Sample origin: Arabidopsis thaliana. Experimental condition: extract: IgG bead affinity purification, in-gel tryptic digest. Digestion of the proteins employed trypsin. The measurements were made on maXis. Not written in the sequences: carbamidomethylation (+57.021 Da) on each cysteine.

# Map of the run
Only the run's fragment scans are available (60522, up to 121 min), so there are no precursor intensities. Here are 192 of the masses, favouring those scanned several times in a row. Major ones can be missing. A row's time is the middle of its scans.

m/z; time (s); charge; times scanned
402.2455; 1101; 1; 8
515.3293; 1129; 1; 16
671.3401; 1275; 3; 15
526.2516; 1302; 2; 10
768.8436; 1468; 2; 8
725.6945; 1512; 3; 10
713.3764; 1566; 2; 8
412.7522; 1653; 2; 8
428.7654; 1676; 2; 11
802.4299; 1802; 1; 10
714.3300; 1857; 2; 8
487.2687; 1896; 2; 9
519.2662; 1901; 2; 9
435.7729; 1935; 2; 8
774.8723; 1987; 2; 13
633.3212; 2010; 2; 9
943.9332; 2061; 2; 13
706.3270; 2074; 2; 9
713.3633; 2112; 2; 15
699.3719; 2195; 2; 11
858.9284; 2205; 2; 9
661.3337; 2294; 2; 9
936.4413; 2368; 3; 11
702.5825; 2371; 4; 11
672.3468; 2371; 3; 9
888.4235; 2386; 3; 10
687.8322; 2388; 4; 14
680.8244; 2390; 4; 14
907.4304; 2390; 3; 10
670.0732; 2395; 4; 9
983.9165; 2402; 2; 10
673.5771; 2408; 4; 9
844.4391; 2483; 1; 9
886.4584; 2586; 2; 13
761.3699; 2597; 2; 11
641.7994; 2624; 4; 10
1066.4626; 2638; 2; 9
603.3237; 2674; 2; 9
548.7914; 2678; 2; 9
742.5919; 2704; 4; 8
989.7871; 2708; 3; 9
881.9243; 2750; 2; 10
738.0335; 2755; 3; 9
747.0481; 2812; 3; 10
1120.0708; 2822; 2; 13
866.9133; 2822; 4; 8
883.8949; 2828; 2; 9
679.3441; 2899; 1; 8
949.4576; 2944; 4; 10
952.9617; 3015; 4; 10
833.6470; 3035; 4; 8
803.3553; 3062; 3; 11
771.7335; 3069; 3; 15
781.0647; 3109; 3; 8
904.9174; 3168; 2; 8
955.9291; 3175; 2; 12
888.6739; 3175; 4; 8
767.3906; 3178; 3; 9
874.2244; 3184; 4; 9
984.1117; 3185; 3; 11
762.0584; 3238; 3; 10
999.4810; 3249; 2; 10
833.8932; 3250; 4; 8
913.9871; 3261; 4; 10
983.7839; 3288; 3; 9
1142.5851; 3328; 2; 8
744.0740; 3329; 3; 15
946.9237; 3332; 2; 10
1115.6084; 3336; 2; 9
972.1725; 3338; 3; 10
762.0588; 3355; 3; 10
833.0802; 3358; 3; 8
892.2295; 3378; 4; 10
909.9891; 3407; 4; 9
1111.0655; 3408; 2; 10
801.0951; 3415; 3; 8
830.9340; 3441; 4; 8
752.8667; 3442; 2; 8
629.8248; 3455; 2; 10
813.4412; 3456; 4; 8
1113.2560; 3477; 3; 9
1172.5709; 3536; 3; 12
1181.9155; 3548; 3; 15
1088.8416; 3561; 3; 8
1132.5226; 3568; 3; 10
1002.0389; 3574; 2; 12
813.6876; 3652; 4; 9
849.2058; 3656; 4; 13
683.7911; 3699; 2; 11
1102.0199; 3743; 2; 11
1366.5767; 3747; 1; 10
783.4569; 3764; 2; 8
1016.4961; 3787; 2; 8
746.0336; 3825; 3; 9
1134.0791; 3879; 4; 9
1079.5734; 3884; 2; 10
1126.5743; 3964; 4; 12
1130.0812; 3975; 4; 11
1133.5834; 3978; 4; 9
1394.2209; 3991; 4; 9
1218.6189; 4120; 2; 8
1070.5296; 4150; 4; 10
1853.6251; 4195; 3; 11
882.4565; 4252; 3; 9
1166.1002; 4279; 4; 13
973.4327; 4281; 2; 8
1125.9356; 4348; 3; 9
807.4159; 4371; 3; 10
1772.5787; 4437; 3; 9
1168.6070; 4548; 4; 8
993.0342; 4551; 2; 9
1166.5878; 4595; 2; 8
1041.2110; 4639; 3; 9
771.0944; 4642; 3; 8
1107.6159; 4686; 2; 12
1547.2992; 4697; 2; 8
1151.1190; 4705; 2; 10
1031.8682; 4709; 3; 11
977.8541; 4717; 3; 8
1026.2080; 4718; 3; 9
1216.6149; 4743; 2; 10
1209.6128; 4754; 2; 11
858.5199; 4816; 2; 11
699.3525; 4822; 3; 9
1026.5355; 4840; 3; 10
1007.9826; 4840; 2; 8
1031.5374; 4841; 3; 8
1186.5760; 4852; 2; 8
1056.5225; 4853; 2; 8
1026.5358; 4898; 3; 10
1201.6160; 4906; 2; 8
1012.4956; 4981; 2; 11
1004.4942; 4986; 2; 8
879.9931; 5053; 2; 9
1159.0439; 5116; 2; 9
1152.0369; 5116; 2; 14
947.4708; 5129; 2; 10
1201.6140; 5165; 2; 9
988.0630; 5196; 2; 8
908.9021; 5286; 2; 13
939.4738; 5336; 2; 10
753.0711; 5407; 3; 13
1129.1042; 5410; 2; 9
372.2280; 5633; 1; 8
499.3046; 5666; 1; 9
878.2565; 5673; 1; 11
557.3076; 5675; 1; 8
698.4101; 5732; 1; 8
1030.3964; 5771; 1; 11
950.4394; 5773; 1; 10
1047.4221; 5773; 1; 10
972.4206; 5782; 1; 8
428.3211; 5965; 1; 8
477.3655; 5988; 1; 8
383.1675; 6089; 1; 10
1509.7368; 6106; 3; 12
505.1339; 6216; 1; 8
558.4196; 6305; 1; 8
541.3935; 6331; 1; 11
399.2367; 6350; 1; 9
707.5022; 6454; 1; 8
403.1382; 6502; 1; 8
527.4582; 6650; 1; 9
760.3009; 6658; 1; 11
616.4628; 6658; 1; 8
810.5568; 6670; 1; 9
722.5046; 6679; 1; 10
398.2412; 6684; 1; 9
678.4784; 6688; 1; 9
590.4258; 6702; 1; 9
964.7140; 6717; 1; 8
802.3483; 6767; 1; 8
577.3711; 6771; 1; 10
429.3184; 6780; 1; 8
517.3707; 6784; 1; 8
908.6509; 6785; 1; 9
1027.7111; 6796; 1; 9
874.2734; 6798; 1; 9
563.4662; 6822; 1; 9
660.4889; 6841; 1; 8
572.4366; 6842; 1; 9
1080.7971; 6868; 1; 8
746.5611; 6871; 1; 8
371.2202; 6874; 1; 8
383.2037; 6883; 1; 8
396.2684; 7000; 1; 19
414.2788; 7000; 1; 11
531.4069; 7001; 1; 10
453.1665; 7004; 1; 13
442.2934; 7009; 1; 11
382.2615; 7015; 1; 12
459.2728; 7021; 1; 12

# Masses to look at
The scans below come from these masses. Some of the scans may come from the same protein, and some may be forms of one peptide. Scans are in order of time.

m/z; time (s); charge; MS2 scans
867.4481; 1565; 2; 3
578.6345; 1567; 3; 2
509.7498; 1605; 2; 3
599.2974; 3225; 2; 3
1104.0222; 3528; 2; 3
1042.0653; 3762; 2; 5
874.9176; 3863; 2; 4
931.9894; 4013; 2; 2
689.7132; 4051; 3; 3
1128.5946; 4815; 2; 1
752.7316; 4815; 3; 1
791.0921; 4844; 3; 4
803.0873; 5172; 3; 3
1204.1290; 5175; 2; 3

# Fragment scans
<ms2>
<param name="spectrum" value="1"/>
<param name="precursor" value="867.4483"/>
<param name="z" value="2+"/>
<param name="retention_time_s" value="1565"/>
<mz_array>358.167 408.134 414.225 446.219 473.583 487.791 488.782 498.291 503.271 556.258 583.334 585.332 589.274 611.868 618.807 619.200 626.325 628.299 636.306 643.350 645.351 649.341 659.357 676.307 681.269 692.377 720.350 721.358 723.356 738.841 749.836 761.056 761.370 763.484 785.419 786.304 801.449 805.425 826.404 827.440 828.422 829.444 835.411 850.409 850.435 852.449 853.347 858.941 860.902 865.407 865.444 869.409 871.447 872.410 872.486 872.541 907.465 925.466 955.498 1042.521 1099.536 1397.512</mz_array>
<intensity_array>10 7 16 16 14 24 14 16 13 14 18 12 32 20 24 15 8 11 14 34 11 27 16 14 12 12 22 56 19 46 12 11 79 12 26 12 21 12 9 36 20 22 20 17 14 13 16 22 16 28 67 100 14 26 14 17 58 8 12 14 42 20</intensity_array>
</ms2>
Fragment annotation: 643.35: y6 | 827.44: y8 +PS | 414.23: y8^2+ | 955.50: y9 +Q | 1042.52: y10 +S | 1099.54: y11 +G | 618.81: y12^2+ +H | 761.37: y15^2+ +LGD | 498.29: b5 | 692.38: b7 +HG | 907.47: b9 +SQ | 626.33: y6-17 | 858.94: parent-17^2+
Proposed peptides:
1) LVLGDHGSQPSPSNVAR - 90%
Protein: Exocyst complex component SEC10b (SEC10b, X5JB51) (or a close relative)

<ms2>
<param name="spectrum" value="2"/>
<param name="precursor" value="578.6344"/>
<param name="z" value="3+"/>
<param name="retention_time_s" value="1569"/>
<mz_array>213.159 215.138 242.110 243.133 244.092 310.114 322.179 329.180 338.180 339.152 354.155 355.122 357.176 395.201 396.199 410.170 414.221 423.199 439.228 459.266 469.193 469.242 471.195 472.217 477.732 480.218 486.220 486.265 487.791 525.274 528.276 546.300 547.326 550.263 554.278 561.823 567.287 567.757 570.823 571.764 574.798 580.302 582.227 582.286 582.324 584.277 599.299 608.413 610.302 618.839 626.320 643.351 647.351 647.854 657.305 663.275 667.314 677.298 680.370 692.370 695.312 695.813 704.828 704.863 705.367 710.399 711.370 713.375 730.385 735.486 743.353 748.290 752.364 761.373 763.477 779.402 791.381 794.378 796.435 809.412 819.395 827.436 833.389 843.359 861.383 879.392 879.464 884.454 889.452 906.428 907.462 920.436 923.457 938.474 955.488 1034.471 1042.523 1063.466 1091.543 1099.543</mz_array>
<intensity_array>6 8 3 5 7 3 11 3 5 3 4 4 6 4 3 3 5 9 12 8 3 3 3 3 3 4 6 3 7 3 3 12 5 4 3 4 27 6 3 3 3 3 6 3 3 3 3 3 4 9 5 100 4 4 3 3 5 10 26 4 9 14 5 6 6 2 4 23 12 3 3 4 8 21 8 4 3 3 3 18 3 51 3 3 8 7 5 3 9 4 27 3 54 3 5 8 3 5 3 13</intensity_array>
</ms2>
The same neutral mass as scan 1, in a different charge state and at about the same time. Shared peaks include scan 1's b9, y6, y8, y8^2+, y9, y10, y11 and y15^2+.
Fragment annotation: 459.27: y4 | 546.30: y5 +S | 643.35: y6 +P | 322.18: y6^2+ | 730.39: y7 +S | 827.44: y8 +P | 414.22: y8^2+ | 955.49: y9 +Q | 1042.52: y10 +S | 1099.54: y11 +G | 704.83: y14^2+ +GDH | 761.37: y15^2+ +L | 213.16: b2 +LV | 692.37: b7 | 779.40: b8 +S | 907.46: b9 +Q | 1091.54: b11 +PS | 626.32: y6-17 | 938.47: y9-17 | 469.24: y9-18^2+ | 667.31: y13-18^2+ | 752.36: y15-18^2+ | 889.45: b9-18 | 879.46: a9 | 310.11: internal-GDH | 423.20: internal-LGDH | 582.29: internal-PSPSNV
Proposed peptides:
1) LVLGDHGSQPSPSNVAR - 99%
Protein: Exocyst complex component SEC10b (SEC10b, X5JB51) (or a close relative)

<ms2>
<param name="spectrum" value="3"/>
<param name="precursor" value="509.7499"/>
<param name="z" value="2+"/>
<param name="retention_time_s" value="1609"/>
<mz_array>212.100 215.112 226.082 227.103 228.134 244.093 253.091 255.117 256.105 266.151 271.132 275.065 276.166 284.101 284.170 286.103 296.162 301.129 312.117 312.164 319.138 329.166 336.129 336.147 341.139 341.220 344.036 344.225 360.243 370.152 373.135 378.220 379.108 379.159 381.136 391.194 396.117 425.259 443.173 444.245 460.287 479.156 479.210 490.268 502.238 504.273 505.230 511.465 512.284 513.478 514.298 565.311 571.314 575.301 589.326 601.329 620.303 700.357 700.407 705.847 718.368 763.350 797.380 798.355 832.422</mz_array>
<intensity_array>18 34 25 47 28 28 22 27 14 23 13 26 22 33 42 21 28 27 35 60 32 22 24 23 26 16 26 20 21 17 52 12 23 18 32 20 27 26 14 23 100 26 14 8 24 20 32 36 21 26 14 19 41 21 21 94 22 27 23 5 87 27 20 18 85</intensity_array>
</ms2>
Fragment annotation: 276.17: y2 +TR | 460.29: y4 +AI | 589.33: y5 +E | 718.37: y6 +E | 832.42: y7 +N | 301.13: b2 +WN | 571.31: y5-18 | 700.36: y6-18 | 284.10: b2-17 | 373.14: internal-NEE
Proposed peptides:
1) WNEEAITR - 99%
Protein: Exocyst complex component SEC10b (SEC10b, X5JB51) (or a close relative)

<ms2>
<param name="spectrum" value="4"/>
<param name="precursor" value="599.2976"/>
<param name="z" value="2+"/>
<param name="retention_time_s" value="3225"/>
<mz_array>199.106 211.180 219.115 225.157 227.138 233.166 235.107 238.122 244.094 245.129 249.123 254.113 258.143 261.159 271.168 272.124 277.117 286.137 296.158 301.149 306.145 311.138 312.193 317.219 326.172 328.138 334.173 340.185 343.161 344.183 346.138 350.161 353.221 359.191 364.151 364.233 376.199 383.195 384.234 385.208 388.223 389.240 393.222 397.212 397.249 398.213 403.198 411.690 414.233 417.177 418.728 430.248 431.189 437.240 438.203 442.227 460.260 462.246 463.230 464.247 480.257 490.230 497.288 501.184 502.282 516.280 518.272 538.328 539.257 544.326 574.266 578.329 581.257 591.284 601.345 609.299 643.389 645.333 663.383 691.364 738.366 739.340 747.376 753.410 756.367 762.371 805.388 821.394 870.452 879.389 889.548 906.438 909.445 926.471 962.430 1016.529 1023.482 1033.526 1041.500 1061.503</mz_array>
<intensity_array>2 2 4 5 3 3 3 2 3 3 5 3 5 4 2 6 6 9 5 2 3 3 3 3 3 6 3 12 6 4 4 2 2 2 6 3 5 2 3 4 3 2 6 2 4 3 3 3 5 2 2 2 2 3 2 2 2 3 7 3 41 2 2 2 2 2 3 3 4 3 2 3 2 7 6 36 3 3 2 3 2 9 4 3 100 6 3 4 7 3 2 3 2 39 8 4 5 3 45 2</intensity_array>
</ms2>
Fragment annotation: 393.22: y3 +FAR | 480.26: y4 +S | 609.30: y5 +E | 756.37: y6 +F | 926.47: y8 +GL | 1041.50: y9 +D | 272.12: b3 +GVD | 442.23: b5 +GL | 1023.48: b10 | 376.20: y3-17 | 462.25: y4-18 | 463.23: y4-17 | 591.28: y5-18 | 739.34: y6-17 | 909.45: y8-17 | 254.11: b3-18 | 311.14: b4-18 | 414.23: a5 | 219.12: internal-FA | 233.17: internal-LF-28 | 235.11: internal-SF | 249.12: internal-FE-28 | 261.16: internal-LF | 277.12: internal-FE | 286.14: internal-DGL | 306.15: internal-SFA | 346.14: internal-FES-18 | 364.15: internal-FES | 385.21: internal-VDGL
Proposed peptides:
1) GVDGLFESFAR - 99%
Protein: Exocyst complex component SEC10b (SEC10b, X5JB51) (or a close relative)

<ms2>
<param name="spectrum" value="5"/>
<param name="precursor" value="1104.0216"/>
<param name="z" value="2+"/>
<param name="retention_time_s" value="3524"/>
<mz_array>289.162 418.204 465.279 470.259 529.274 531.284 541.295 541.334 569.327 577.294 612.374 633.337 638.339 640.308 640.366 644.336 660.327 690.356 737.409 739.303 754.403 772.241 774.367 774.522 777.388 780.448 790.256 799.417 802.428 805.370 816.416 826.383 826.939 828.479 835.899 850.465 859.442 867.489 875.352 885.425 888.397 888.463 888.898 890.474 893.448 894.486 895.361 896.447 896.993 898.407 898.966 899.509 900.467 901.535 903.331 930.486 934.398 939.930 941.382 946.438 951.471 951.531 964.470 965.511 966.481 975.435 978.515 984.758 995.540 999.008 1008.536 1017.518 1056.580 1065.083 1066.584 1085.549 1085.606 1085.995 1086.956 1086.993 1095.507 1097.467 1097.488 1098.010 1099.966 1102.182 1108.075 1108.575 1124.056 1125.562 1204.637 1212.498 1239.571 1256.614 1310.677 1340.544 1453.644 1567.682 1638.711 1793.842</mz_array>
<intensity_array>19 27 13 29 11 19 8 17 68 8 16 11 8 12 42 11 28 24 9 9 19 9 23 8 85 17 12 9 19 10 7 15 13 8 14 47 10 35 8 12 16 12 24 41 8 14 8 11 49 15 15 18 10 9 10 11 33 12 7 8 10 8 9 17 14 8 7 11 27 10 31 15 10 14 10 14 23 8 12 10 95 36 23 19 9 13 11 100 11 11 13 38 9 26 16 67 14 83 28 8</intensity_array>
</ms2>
Fragment annotation: 289.16: y2 +NR | 418.20: y3 +E | 531.28: y4 +L | 660.33: y5 +E | 774.37: y6 +N | 934.40: y7 +C | 1097.47: y8 +Y | 1212.50: y9 +D | 1340.54: y10 +Q | 1453.64: y11 +L | 1567.68: y12 +N | 1638.71: y13 +A | 470.26: b5 | 569.33: b6 +V | 640.37: b7 +A | 754.40: b8 +N | 867.49: b9 +L | 995.54: b10 +Q | 850.47: b9-17 | 978.52: b10-17 | 1256.61: b12-17 | 541.33: a6 | 1095.51: parent-17^2+
Proposed peptides:
1) GLEVAVANLQDYCNELENR - 99%
Protein: Exocyst complex component SEC10b (SEC10b, X5JB51) (or a close relative)

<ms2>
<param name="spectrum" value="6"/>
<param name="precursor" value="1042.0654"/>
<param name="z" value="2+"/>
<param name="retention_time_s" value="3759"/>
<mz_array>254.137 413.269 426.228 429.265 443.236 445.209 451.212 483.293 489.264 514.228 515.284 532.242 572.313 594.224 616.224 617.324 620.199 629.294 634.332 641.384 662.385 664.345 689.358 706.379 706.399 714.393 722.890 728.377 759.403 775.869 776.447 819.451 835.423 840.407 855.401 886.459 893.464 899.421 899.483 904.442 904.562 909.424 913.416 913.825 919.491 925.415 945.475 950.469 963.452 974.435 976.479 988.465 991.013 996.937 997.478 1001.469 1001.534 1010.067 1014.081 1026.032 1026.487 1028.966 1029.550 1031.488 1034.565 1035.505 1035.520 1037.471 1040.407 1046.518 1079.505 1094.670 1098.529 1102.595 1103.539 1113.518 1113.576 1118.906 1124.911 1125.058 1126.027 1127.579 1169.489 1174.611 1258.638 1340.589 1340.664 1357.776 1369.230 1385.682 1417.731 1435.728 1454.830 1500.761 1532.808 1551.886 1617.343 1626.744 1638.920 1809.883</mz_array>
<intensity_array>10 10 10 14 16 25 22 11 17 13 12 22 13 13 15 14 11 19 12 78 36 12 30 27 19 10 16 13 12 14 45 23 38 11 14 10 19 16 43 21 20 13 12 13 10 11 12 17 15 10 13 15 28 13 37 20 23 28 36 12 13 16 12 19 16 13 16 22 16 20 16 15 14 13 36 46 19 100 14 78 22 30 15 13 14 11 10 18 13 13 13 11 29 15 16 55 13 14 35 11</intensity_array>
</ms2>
Fragment annotation: 904.56: y8 | 1357.78: y12 | 1454.83: y13 +P | 1551.89: y14 +P | 776.45: y14^2+ | 1638.92: y15 +S | 445.21: b4 | 532.24: b5 +S | 629.29: b6 +P | 514.23: b5-18 | 759.40: b8-64 | 1010.07: parent-64^2+
Proposed peptides:
1) PSLM[Oxidation]SPPPVQEGGLLLYLR - 80%
2) something unlisted - 20%
Protein: Exocyst complex component SEC10b (SEC10b, X5JB51) (or a close relative), if the peptide is right

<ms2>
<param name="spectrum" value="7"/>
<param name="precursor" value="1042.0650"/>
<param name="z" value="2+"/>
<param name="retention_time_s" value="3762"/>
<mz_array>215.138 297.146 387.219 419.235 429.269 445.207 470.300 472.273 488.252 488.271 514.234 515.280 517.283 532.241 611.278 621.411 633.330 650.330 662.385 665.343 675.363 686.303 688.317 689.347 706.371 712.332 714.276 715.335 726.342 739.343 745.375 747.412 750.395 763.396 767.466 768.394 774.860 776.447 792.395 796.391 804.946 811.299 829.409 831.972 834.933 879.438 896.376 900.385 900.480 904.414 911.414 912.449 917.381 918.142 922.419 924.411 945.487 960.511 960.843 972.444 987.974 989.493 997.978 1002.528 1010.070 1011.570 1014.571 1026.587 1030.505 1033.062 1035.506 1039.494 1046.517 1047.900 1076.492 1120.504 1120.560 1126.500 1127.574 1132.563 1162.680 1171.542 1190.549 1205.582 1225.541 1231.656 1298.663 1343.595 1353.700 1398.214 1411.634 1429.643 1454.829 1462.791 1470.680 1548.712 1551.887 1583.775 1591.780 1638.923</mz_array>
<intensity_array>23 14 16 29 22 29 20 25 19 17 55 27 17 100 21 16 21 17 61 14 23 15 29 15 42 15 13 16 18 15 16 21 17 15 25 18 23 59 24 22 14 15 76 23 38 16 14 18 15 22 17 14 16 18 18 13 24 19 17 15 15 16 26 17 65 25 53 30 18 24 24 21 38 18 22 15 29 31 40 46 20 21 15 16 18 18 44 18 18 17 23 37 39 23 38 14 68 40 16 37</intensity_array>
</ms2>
Fragment annotation: 1454.83: y13 | 1551.89: y14 +P | 776.45: y14^2+ | 1638.92: y15 +S | 445.21: b4 | 532.24: b5 +S | 726.34: b7 +PP | 514.23: b5-18 | 611.28: b6-18 | 1033.06: parent-18^2+
Proposed peptides:
1) PSLM[Oxidation]SPPPVQEGGLLLYLR - 60%
2) something unlisted - 40%
Protein: Exocyst complex component SEC10b (SEC10b, X5JB51) (or a close relative), if the peptide is right

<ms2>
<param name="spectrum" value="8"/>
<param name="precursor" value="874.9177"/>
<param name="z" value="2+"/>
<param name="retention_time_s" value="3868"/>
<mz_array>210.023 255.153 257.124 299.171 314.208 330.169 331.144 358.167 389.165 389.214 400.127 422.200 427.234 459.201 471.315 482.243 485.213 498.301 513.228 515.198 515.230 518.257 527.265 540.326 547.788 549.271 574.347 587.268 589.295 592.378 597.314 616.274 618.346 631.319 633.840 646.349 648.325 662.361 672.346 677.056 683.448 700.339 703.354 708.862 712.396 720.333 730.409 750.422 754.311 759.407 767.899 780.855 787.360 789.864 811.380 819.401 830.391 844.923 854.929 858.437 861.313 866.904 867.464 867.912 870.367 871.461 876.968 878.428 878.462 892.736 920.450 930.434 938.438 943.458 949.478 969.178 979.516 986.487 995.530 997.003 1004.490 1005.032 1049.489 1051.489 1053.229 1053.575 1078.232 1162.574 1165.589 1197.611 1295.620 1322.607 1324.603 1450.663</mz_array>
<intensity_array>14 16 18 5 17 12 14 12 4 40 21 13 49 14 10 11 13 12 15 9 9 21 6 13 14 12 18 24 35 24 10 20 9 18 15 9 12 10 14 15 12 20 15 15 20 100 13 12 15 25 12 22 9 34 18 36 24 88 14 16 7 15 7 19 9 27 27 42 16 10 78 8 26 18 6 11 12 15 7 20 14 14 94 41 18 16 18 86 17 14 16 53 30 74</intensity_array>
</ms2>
Fragment annotation: 389.21: y3 +VDR | 518.26: y4 +E | 589.30: y5 +A | 720.33: y6 +M | 819.40: y7 +V | 920.45: y8 +T | 1049.49: y9 +E | 1162.57: y10 +I | 1322.61: y11 +C | 1450.66: y12 +Q | 789.86: y13^2+ +Q | 299.17: b3 +GLQ | 427.23: b4 +Q | 700.34: b6 +CI | 930.43: b8 +ET | 780.86: y13-18^2+ | 811.38: b7-18 | 672.35: a6
Proposed peptides:
1) GLQQCIETVMAEVDR - 99%
Protein: Exocyst complex component SEC10b (SEC10b, X5JB51) (or a close relative)

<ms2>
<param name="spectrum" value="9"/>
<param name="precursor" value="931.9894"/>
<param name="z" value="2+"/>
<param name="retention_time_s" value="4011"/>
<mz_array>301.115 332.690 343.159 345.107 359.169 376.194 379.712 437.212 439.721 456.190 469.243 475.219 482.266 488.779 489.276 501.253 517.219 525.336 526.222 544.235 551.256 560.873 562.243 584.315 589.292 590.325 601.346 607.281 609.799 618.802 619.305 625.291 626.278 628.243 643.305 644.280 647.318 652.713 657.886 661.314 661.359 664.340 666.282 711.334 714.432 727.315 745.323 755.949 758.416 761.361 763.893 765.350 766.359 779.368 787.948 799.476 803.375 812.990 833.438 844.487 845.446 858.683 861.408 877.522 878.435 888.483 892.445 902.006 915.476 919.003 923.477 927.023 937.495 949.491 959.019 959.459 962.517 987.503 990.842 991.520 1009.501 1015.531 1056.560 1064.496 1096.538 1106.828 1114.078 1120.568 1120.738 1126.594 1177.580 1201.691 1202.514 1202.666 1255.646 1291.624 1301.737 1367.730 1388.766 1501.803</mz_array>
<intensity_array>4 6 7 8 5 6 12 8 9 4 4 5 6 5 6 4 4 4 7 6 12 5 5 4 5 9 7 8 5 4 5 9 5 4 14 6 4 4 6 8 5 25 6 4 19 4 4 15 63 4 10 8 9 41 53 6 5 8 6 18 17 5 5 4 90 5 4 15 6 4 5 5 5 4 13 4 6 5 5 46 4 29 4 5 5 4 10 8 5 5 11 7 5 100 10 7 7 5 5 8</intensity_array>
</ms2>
Fragment annotation: 766.36: y6 | 1202.67: y10 | 1301.74: y11 +V | 1388.77: y12 +S | 888.48: y16^2+ | 475.22: b5 | 562.24: b6 +S | 661.31: b7 +V | 343.16: b4-18 | 544.24: b6-18 | 643.31: b7-18 | 644.28: b7-17 | 923.48: parent-17^2+
Proposed peptides:
1) SSSVNSVPLILDIEDFK - 90%
Protein: Exocyst complex component SEC10b (SEC10b, X5JB51) (or a close relative)

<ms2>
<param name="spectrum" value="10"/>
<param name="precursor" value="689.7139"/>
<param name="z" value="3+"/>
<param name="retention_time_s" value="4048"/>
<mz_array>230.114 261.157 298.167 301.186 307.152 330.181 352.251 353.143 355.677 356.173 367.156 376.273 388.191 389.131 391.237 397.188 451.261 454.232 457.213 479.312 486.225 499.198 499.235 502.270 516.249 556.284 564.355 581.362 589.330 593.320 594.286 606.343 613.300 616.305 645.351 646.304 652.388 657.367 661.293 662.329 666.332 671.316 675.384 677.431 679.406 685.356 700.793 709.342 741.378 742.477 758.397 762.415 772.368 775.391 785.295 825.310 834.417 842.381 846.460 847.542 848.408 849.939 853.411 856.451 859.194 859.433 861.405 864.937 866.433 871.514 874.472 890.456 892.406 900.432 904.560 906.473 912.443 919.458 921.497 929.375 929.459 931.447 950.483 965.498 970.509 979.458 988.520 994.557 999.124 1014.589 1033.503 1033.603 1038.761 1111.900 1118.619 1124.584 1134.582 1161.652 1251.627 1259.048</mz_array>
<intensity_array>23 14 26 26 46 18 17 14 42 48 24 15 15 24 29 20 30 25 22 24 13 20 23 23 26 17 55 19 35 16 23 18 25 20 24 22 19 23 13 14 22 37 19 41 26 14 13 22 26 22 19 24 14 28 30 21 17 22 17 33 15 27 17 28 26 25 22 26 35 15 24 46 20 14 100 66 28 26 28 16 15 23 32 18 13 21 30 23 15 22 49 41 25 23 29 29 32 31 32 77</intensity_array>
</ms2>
Fragment annotation: 451.26: y3 +YLR | 564.36: y4 +L | 677.43: y5 +L | 847.54: y7 +GL | 904.56: y8 +G | 1033.60: y9 +E | 1161.65: y10 +Q | 679.41: y12^2+ +PV | 657.37: y18^3+ | 516.25: b5 | 613.30: b6 +P | 906.47: b9 +PPV
Proposed peptides:
1) PSLMSPPPVQEGGLLLYLR - 99%
Protein: Exocyst complex component SEC10b (SEC10b, X5JB51) (or a close relative)

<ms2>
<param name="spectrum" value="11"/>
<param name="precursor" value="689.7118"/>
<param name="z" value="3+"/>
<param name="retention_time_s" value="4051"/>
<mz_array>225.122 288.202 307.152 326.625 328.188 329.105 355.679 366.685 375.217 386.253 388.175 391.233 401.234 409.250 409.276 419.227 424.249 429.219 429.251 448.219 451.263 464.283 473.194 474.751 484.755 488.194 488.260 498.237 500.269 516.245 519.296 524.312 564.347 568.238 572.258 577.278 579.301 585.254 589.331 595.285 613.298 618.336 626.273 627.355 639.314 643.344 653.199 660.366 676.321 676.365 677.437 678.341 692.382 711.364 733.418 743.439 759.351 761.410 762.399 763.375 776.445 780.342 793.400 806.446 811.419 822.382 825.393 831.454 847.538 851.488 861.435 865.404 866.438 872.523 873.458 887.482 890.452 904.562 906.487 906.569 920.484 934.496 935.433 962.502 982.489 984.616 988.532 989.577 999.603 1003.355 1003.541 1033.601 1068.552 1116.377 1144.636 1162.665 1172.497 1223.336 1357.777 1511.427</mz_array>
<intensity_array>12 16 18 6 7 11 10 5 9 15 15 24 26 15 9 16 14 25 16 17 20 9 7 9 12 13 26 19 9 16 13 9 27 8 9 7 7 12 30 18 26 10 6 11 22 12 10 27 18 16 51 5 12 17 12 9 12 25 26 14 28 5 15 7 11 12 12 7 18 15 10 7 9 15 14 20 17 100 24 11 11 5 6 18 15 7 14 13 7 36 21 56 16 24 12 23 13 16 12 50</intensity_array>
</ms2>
The same precursor as scan 10 and at about the same time. Recurring here: that scan's b5, b6, y3, y4, y5, y7, y8 and y9.
Fragment annotation: 288.20: y2 +LR | 451.26: y3 +Y | 564.35: y4 +L | 677.44: y5 +L | 847.54: y7 +GL | 904.56: y8 +G | 1033.60: y9 +E | 1357.78: y12 +PVQ | 776.45: y14^2+ +PP | 429.22: b4 | 516.25: b5 +S | 613.30: b6 +P | 1144.64: y10-17 | 498.24: b5-18 | 595.29: b6-18 | 391.23: internal-PPPV
Proposed peptides:
1) PSLMSPPPVQEGGLLLYLR - 99%
Protein: Exocyst complex component SEC10b (SEC10b, X5JB51) (or a close relative)

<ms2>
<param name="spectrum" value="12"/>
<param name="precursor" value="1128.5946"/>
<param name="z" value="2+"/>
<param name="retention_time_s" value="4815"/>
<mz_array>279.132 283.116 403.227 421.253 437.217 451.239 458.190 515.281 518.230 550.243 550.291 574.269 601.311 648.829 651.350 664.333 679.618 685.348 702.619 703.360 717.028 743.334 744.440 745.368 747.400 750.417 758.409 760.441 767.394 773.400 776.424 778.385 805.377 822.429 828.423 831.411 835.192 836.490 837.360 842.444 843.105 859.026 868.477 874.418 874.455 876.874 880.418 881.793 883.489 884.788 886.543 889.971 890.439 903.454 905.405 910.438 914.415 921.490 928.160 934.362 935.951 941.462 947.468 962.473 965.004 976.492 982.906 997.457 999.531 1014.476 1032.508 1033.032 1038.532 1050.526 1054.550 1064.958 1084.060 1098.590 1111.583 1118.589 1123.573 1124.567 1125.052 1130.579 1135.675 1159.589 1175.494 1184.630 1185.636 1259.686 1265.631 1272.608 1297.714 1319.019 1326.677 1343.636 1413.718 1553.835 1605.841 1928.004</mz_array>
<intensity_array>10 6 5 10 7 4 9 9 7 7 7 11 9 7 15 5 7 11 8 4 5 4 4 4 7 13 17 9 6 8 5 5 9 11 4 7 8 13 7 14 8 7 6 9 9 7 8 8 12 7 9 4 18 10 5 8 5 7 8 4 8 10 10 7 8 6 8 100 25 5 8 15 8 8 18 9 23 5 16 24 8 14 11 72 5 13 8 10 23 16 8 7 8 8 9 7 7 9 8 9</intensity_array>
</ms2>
Fragment annotation: 421.25: y3 +FVR | 550.29: y4 +E | 651.35: y5 +T | 750.42: y6 +V | 1184.63: y10 | 1297.71: y11 +I | 1553.84: y13 +QQ | 1928.00: y17 | 703.36: b8 | 831.41: b9 +Q | 1159.59: b12 +QIS | 1605.84: b16 | 868.48: y15-18^2+ | 685.35: b8-18 | 941.46: b10-18 | 1054.55: b11-18
Proposed peptides:
1) GASISSSLQQISVTFVTEFVR - 90%
Protein: Exocyst complex component SEC10b (SEC10b, X5JB51)

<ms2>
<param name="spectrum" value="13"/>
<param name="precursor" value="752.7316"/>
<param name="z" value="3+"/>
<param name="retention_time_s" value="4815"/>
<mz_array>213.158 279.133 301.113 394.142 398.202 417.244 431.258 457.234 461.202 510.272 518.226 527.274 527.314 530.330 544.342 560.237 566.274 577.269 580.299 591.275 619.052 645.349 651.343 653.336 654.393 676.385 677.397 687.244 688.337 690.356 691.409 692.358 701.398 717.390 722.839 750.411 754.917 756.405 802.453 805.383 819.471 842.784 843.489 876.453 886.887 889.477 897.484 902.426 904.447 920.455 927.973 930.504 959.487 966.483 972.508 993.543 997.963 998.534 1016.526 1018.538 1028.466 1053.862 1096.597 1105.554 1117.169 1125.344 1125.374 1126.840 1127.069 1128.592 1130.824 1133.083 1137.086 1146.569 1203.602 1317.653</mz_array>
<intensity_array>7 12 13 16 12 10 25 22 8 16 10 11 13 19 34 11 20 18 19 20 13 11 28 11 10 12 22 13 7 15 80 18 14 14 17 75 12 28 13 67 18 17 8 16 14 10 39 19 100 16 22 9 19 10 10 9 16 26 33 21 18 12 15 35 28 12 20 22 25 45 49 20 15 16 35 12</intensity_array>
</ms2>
Fragment annotation: 651.34: y5 | 750.41: y6 +V | 897.48: y7 +F | 998.53: y8 +T | 959.49: b10 | 398.20: b5-18 | 1128.59: parent^2+
Proposed peptides:
1) GASISSSLQQISVTFVTEFVR - 90%
Protein: Exocyst complex component SEC10b (SEC10b, X5JB51)

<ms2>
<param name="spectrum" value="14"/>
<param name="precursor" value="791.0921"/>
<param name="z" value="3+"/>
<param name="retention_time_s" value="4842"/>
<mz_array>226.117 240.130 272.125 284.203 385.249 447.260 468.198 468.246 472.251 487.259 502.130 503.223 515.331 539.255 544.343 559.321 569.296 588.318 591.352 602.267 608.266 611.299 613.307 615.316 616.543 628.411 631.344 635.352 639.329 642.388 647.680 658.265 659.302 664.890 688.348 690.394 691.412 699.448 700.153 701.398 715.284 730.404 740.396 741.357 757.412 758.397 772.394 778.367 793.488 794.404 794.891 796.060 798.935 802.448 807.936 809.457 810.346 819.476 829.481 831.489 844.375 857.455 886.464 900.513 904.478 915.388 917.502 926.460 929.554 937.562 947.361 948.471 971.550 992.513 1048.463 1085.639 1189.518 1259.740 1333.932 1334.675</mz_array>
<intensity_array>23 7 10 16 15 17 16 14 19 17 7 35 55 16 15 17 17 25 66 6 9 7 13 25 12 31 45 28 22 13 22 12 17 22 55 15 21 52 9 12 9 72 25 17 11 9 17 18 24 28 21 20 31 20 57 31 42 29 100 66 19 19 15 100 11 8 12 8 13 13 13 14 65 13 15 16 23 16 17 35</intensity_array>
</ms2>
Fragment annotation: 515.33: y4 | 628.41: y5 +I | 699.45: y6 +A | 929.55: y8 +VM | 635.35: y11^2+ +PNE | 807.94: y14^2+ +FPT | 857.46: y15^2+ +V | 272.13: b3 +EAA | 757.41: b8 | 904.48: b9 +F | 798.94: y14-18^2+ | 468.25: b5-18 | 569.30: b6-18 | 886.46: b9-18
Proposed peptides:
1) EAATITAVFPTPNEVMAILVQR - 90%
Protein: Exocyst complex component SEC10b (SEC10b, X5JB51) (or a close relative)

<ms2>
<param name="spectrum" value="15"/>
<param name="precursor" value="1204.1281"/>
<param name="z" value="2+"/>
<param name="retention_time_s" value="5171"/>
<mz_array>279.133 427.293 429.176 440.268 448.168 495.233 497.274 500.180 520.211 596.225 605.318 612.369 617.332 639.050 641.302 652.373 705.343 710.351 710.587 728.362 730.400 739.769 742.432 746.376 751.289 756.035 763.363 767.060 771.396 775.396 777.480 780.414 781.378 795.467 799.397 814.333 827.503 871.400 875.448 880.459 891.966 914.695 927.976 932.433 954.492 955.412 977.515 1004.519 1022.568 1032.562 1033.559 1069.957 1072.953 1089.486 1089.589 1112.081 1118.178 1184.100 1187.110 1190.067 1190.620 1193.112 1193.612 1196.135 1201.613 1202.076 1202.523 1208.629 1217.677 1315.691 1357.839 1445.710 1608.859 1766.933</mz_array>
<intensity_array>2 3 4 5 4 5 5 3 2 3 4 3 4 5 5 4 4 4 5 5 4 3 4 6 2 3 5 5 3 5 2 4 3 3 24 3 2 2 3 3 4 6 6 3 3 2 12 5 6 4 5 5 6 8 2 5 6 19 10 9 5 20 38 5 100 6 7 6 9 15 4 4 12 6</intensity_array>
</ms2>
Fragment annotation: 777.48: y7 | 1217.68: y11 | 1608.86: y14 +PFF | 1766.93: y16 +SA | 1032.56: y19^2+ +PLS | 728.36: b8 | 799.40: b9 +A | 875.45: y16-17^2+ | 710.35: b8-18 | 781.38: b9-18 | 771.40: a9
Proposed peptides:
1) GQSAPLSSAPFFPEVDGLLSLFK - 90%
Protein: Exocyst complex component SEC10b (SEC10b, X5JB51) (or a close relative)

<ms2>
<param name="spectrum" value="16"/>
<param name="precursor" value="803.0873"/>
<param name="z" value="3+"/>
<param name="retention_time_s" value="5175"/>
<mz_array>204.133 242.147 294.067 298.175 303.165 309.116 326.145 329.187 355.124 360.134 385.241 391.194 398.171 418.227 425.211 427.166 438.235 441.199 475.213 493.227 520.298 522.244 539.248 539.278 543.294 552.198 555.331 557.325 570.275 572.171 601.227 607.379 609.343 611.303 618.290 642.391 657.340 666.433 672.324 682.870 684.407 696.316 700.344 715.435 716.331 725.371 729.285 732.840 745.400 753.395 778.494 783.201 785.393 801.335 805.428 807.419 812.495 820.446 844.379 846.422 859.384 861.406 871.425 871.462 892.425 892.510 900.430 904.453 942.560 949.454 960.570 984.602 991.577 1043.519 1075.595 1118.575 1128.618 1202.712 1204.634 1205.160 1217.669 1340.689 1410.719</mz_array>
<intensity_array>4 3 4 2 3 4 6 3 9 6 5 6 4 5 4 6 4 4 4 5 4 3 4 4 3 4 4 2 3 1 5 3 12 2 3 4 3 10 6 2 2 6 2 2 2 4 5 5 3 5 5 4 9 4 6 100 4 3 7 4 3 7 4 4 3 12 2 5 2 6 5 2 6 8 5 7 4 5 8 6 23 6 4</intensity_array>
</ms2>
Fragment annotation: 204.13: y3^2+ +LFK | 607.38: y5 +LS | 892.51: y8 +DGL | 991.58: y9 +V | 1217.67: y11 +PE | 609.34: y11^2+ | 682.87: y12^2+ +F | 1043.52: b11 | 326.15: b4-18
Proposed peptides:
1) GQSAPLSSAPFFPEVDGLLSLFK - 90%
Protein: Exocyst complex component SEC10b (SEC10b, X5JB51) (or a close relative)

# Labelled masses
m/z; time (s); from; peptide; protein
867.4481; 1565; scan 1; LVLGDHGSQPSPSNVAR; SEC10b (or a close relative)
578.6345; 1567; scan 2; LVLGDHGSQPSPSNVAR; SEC10b (or a close relative)
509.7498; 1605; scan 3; WNEEAITR; SEC10b (or a close relative)
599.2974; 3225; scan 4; GVDGLFESFAR; SEC10b (or a close relative)
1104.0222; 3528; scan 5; GLEVAVANLQDYCNELENR; SEC10b (or a close relative)
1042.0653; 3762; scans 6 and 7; PSLM[Oxidation]SPPPVQEGGLLLYLR (uncertain); SEC10b (or a close relative), if the peptide is right
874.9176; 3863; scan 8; GLQQCIETVMAEVDR; SEC10b (or a close relative)
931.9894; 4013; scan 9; SSSVNSVPLILDIEDFK; SEC10b (or a close relative)
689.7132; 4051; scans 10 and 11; PSLMSPPPVQEGGLLLYLR; SEC10b (or a close relative)
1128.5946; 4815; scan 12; GASISSSLQQISVTFVTEFVR; SEC10b
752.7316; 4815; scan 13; GASISSSLQQISVTFVTEFVR; SEC10b
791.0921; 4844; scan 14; EAATITAVFPTPNEVMAILVQR; SEC10b (or a close relative)
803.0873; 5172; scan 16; GQSAPLSSAPFFPEVDGLLSLFK; SEC10b (or a close relative)
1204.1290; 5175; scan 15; GQSAPLSSAPFFPEVDGLLSLFK; SEC10b (or a close relative)

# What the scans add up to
- Scans 1, 2, 3, 4, 5, 8, 9, 10, 11, 12, 13, 14, 15 and 16: 10 peptides of Exocyst complex component SEC10b (SEC10b, X5JB51). These scans cover residues 12-28, 75-97, 138-148, 245-263, 319-335, 351-372, 389-407, 486-514 and 651-665 of its 829 residues. 9 of the peptides could also come from a close relative. Scans 6 and 7 may belong here too.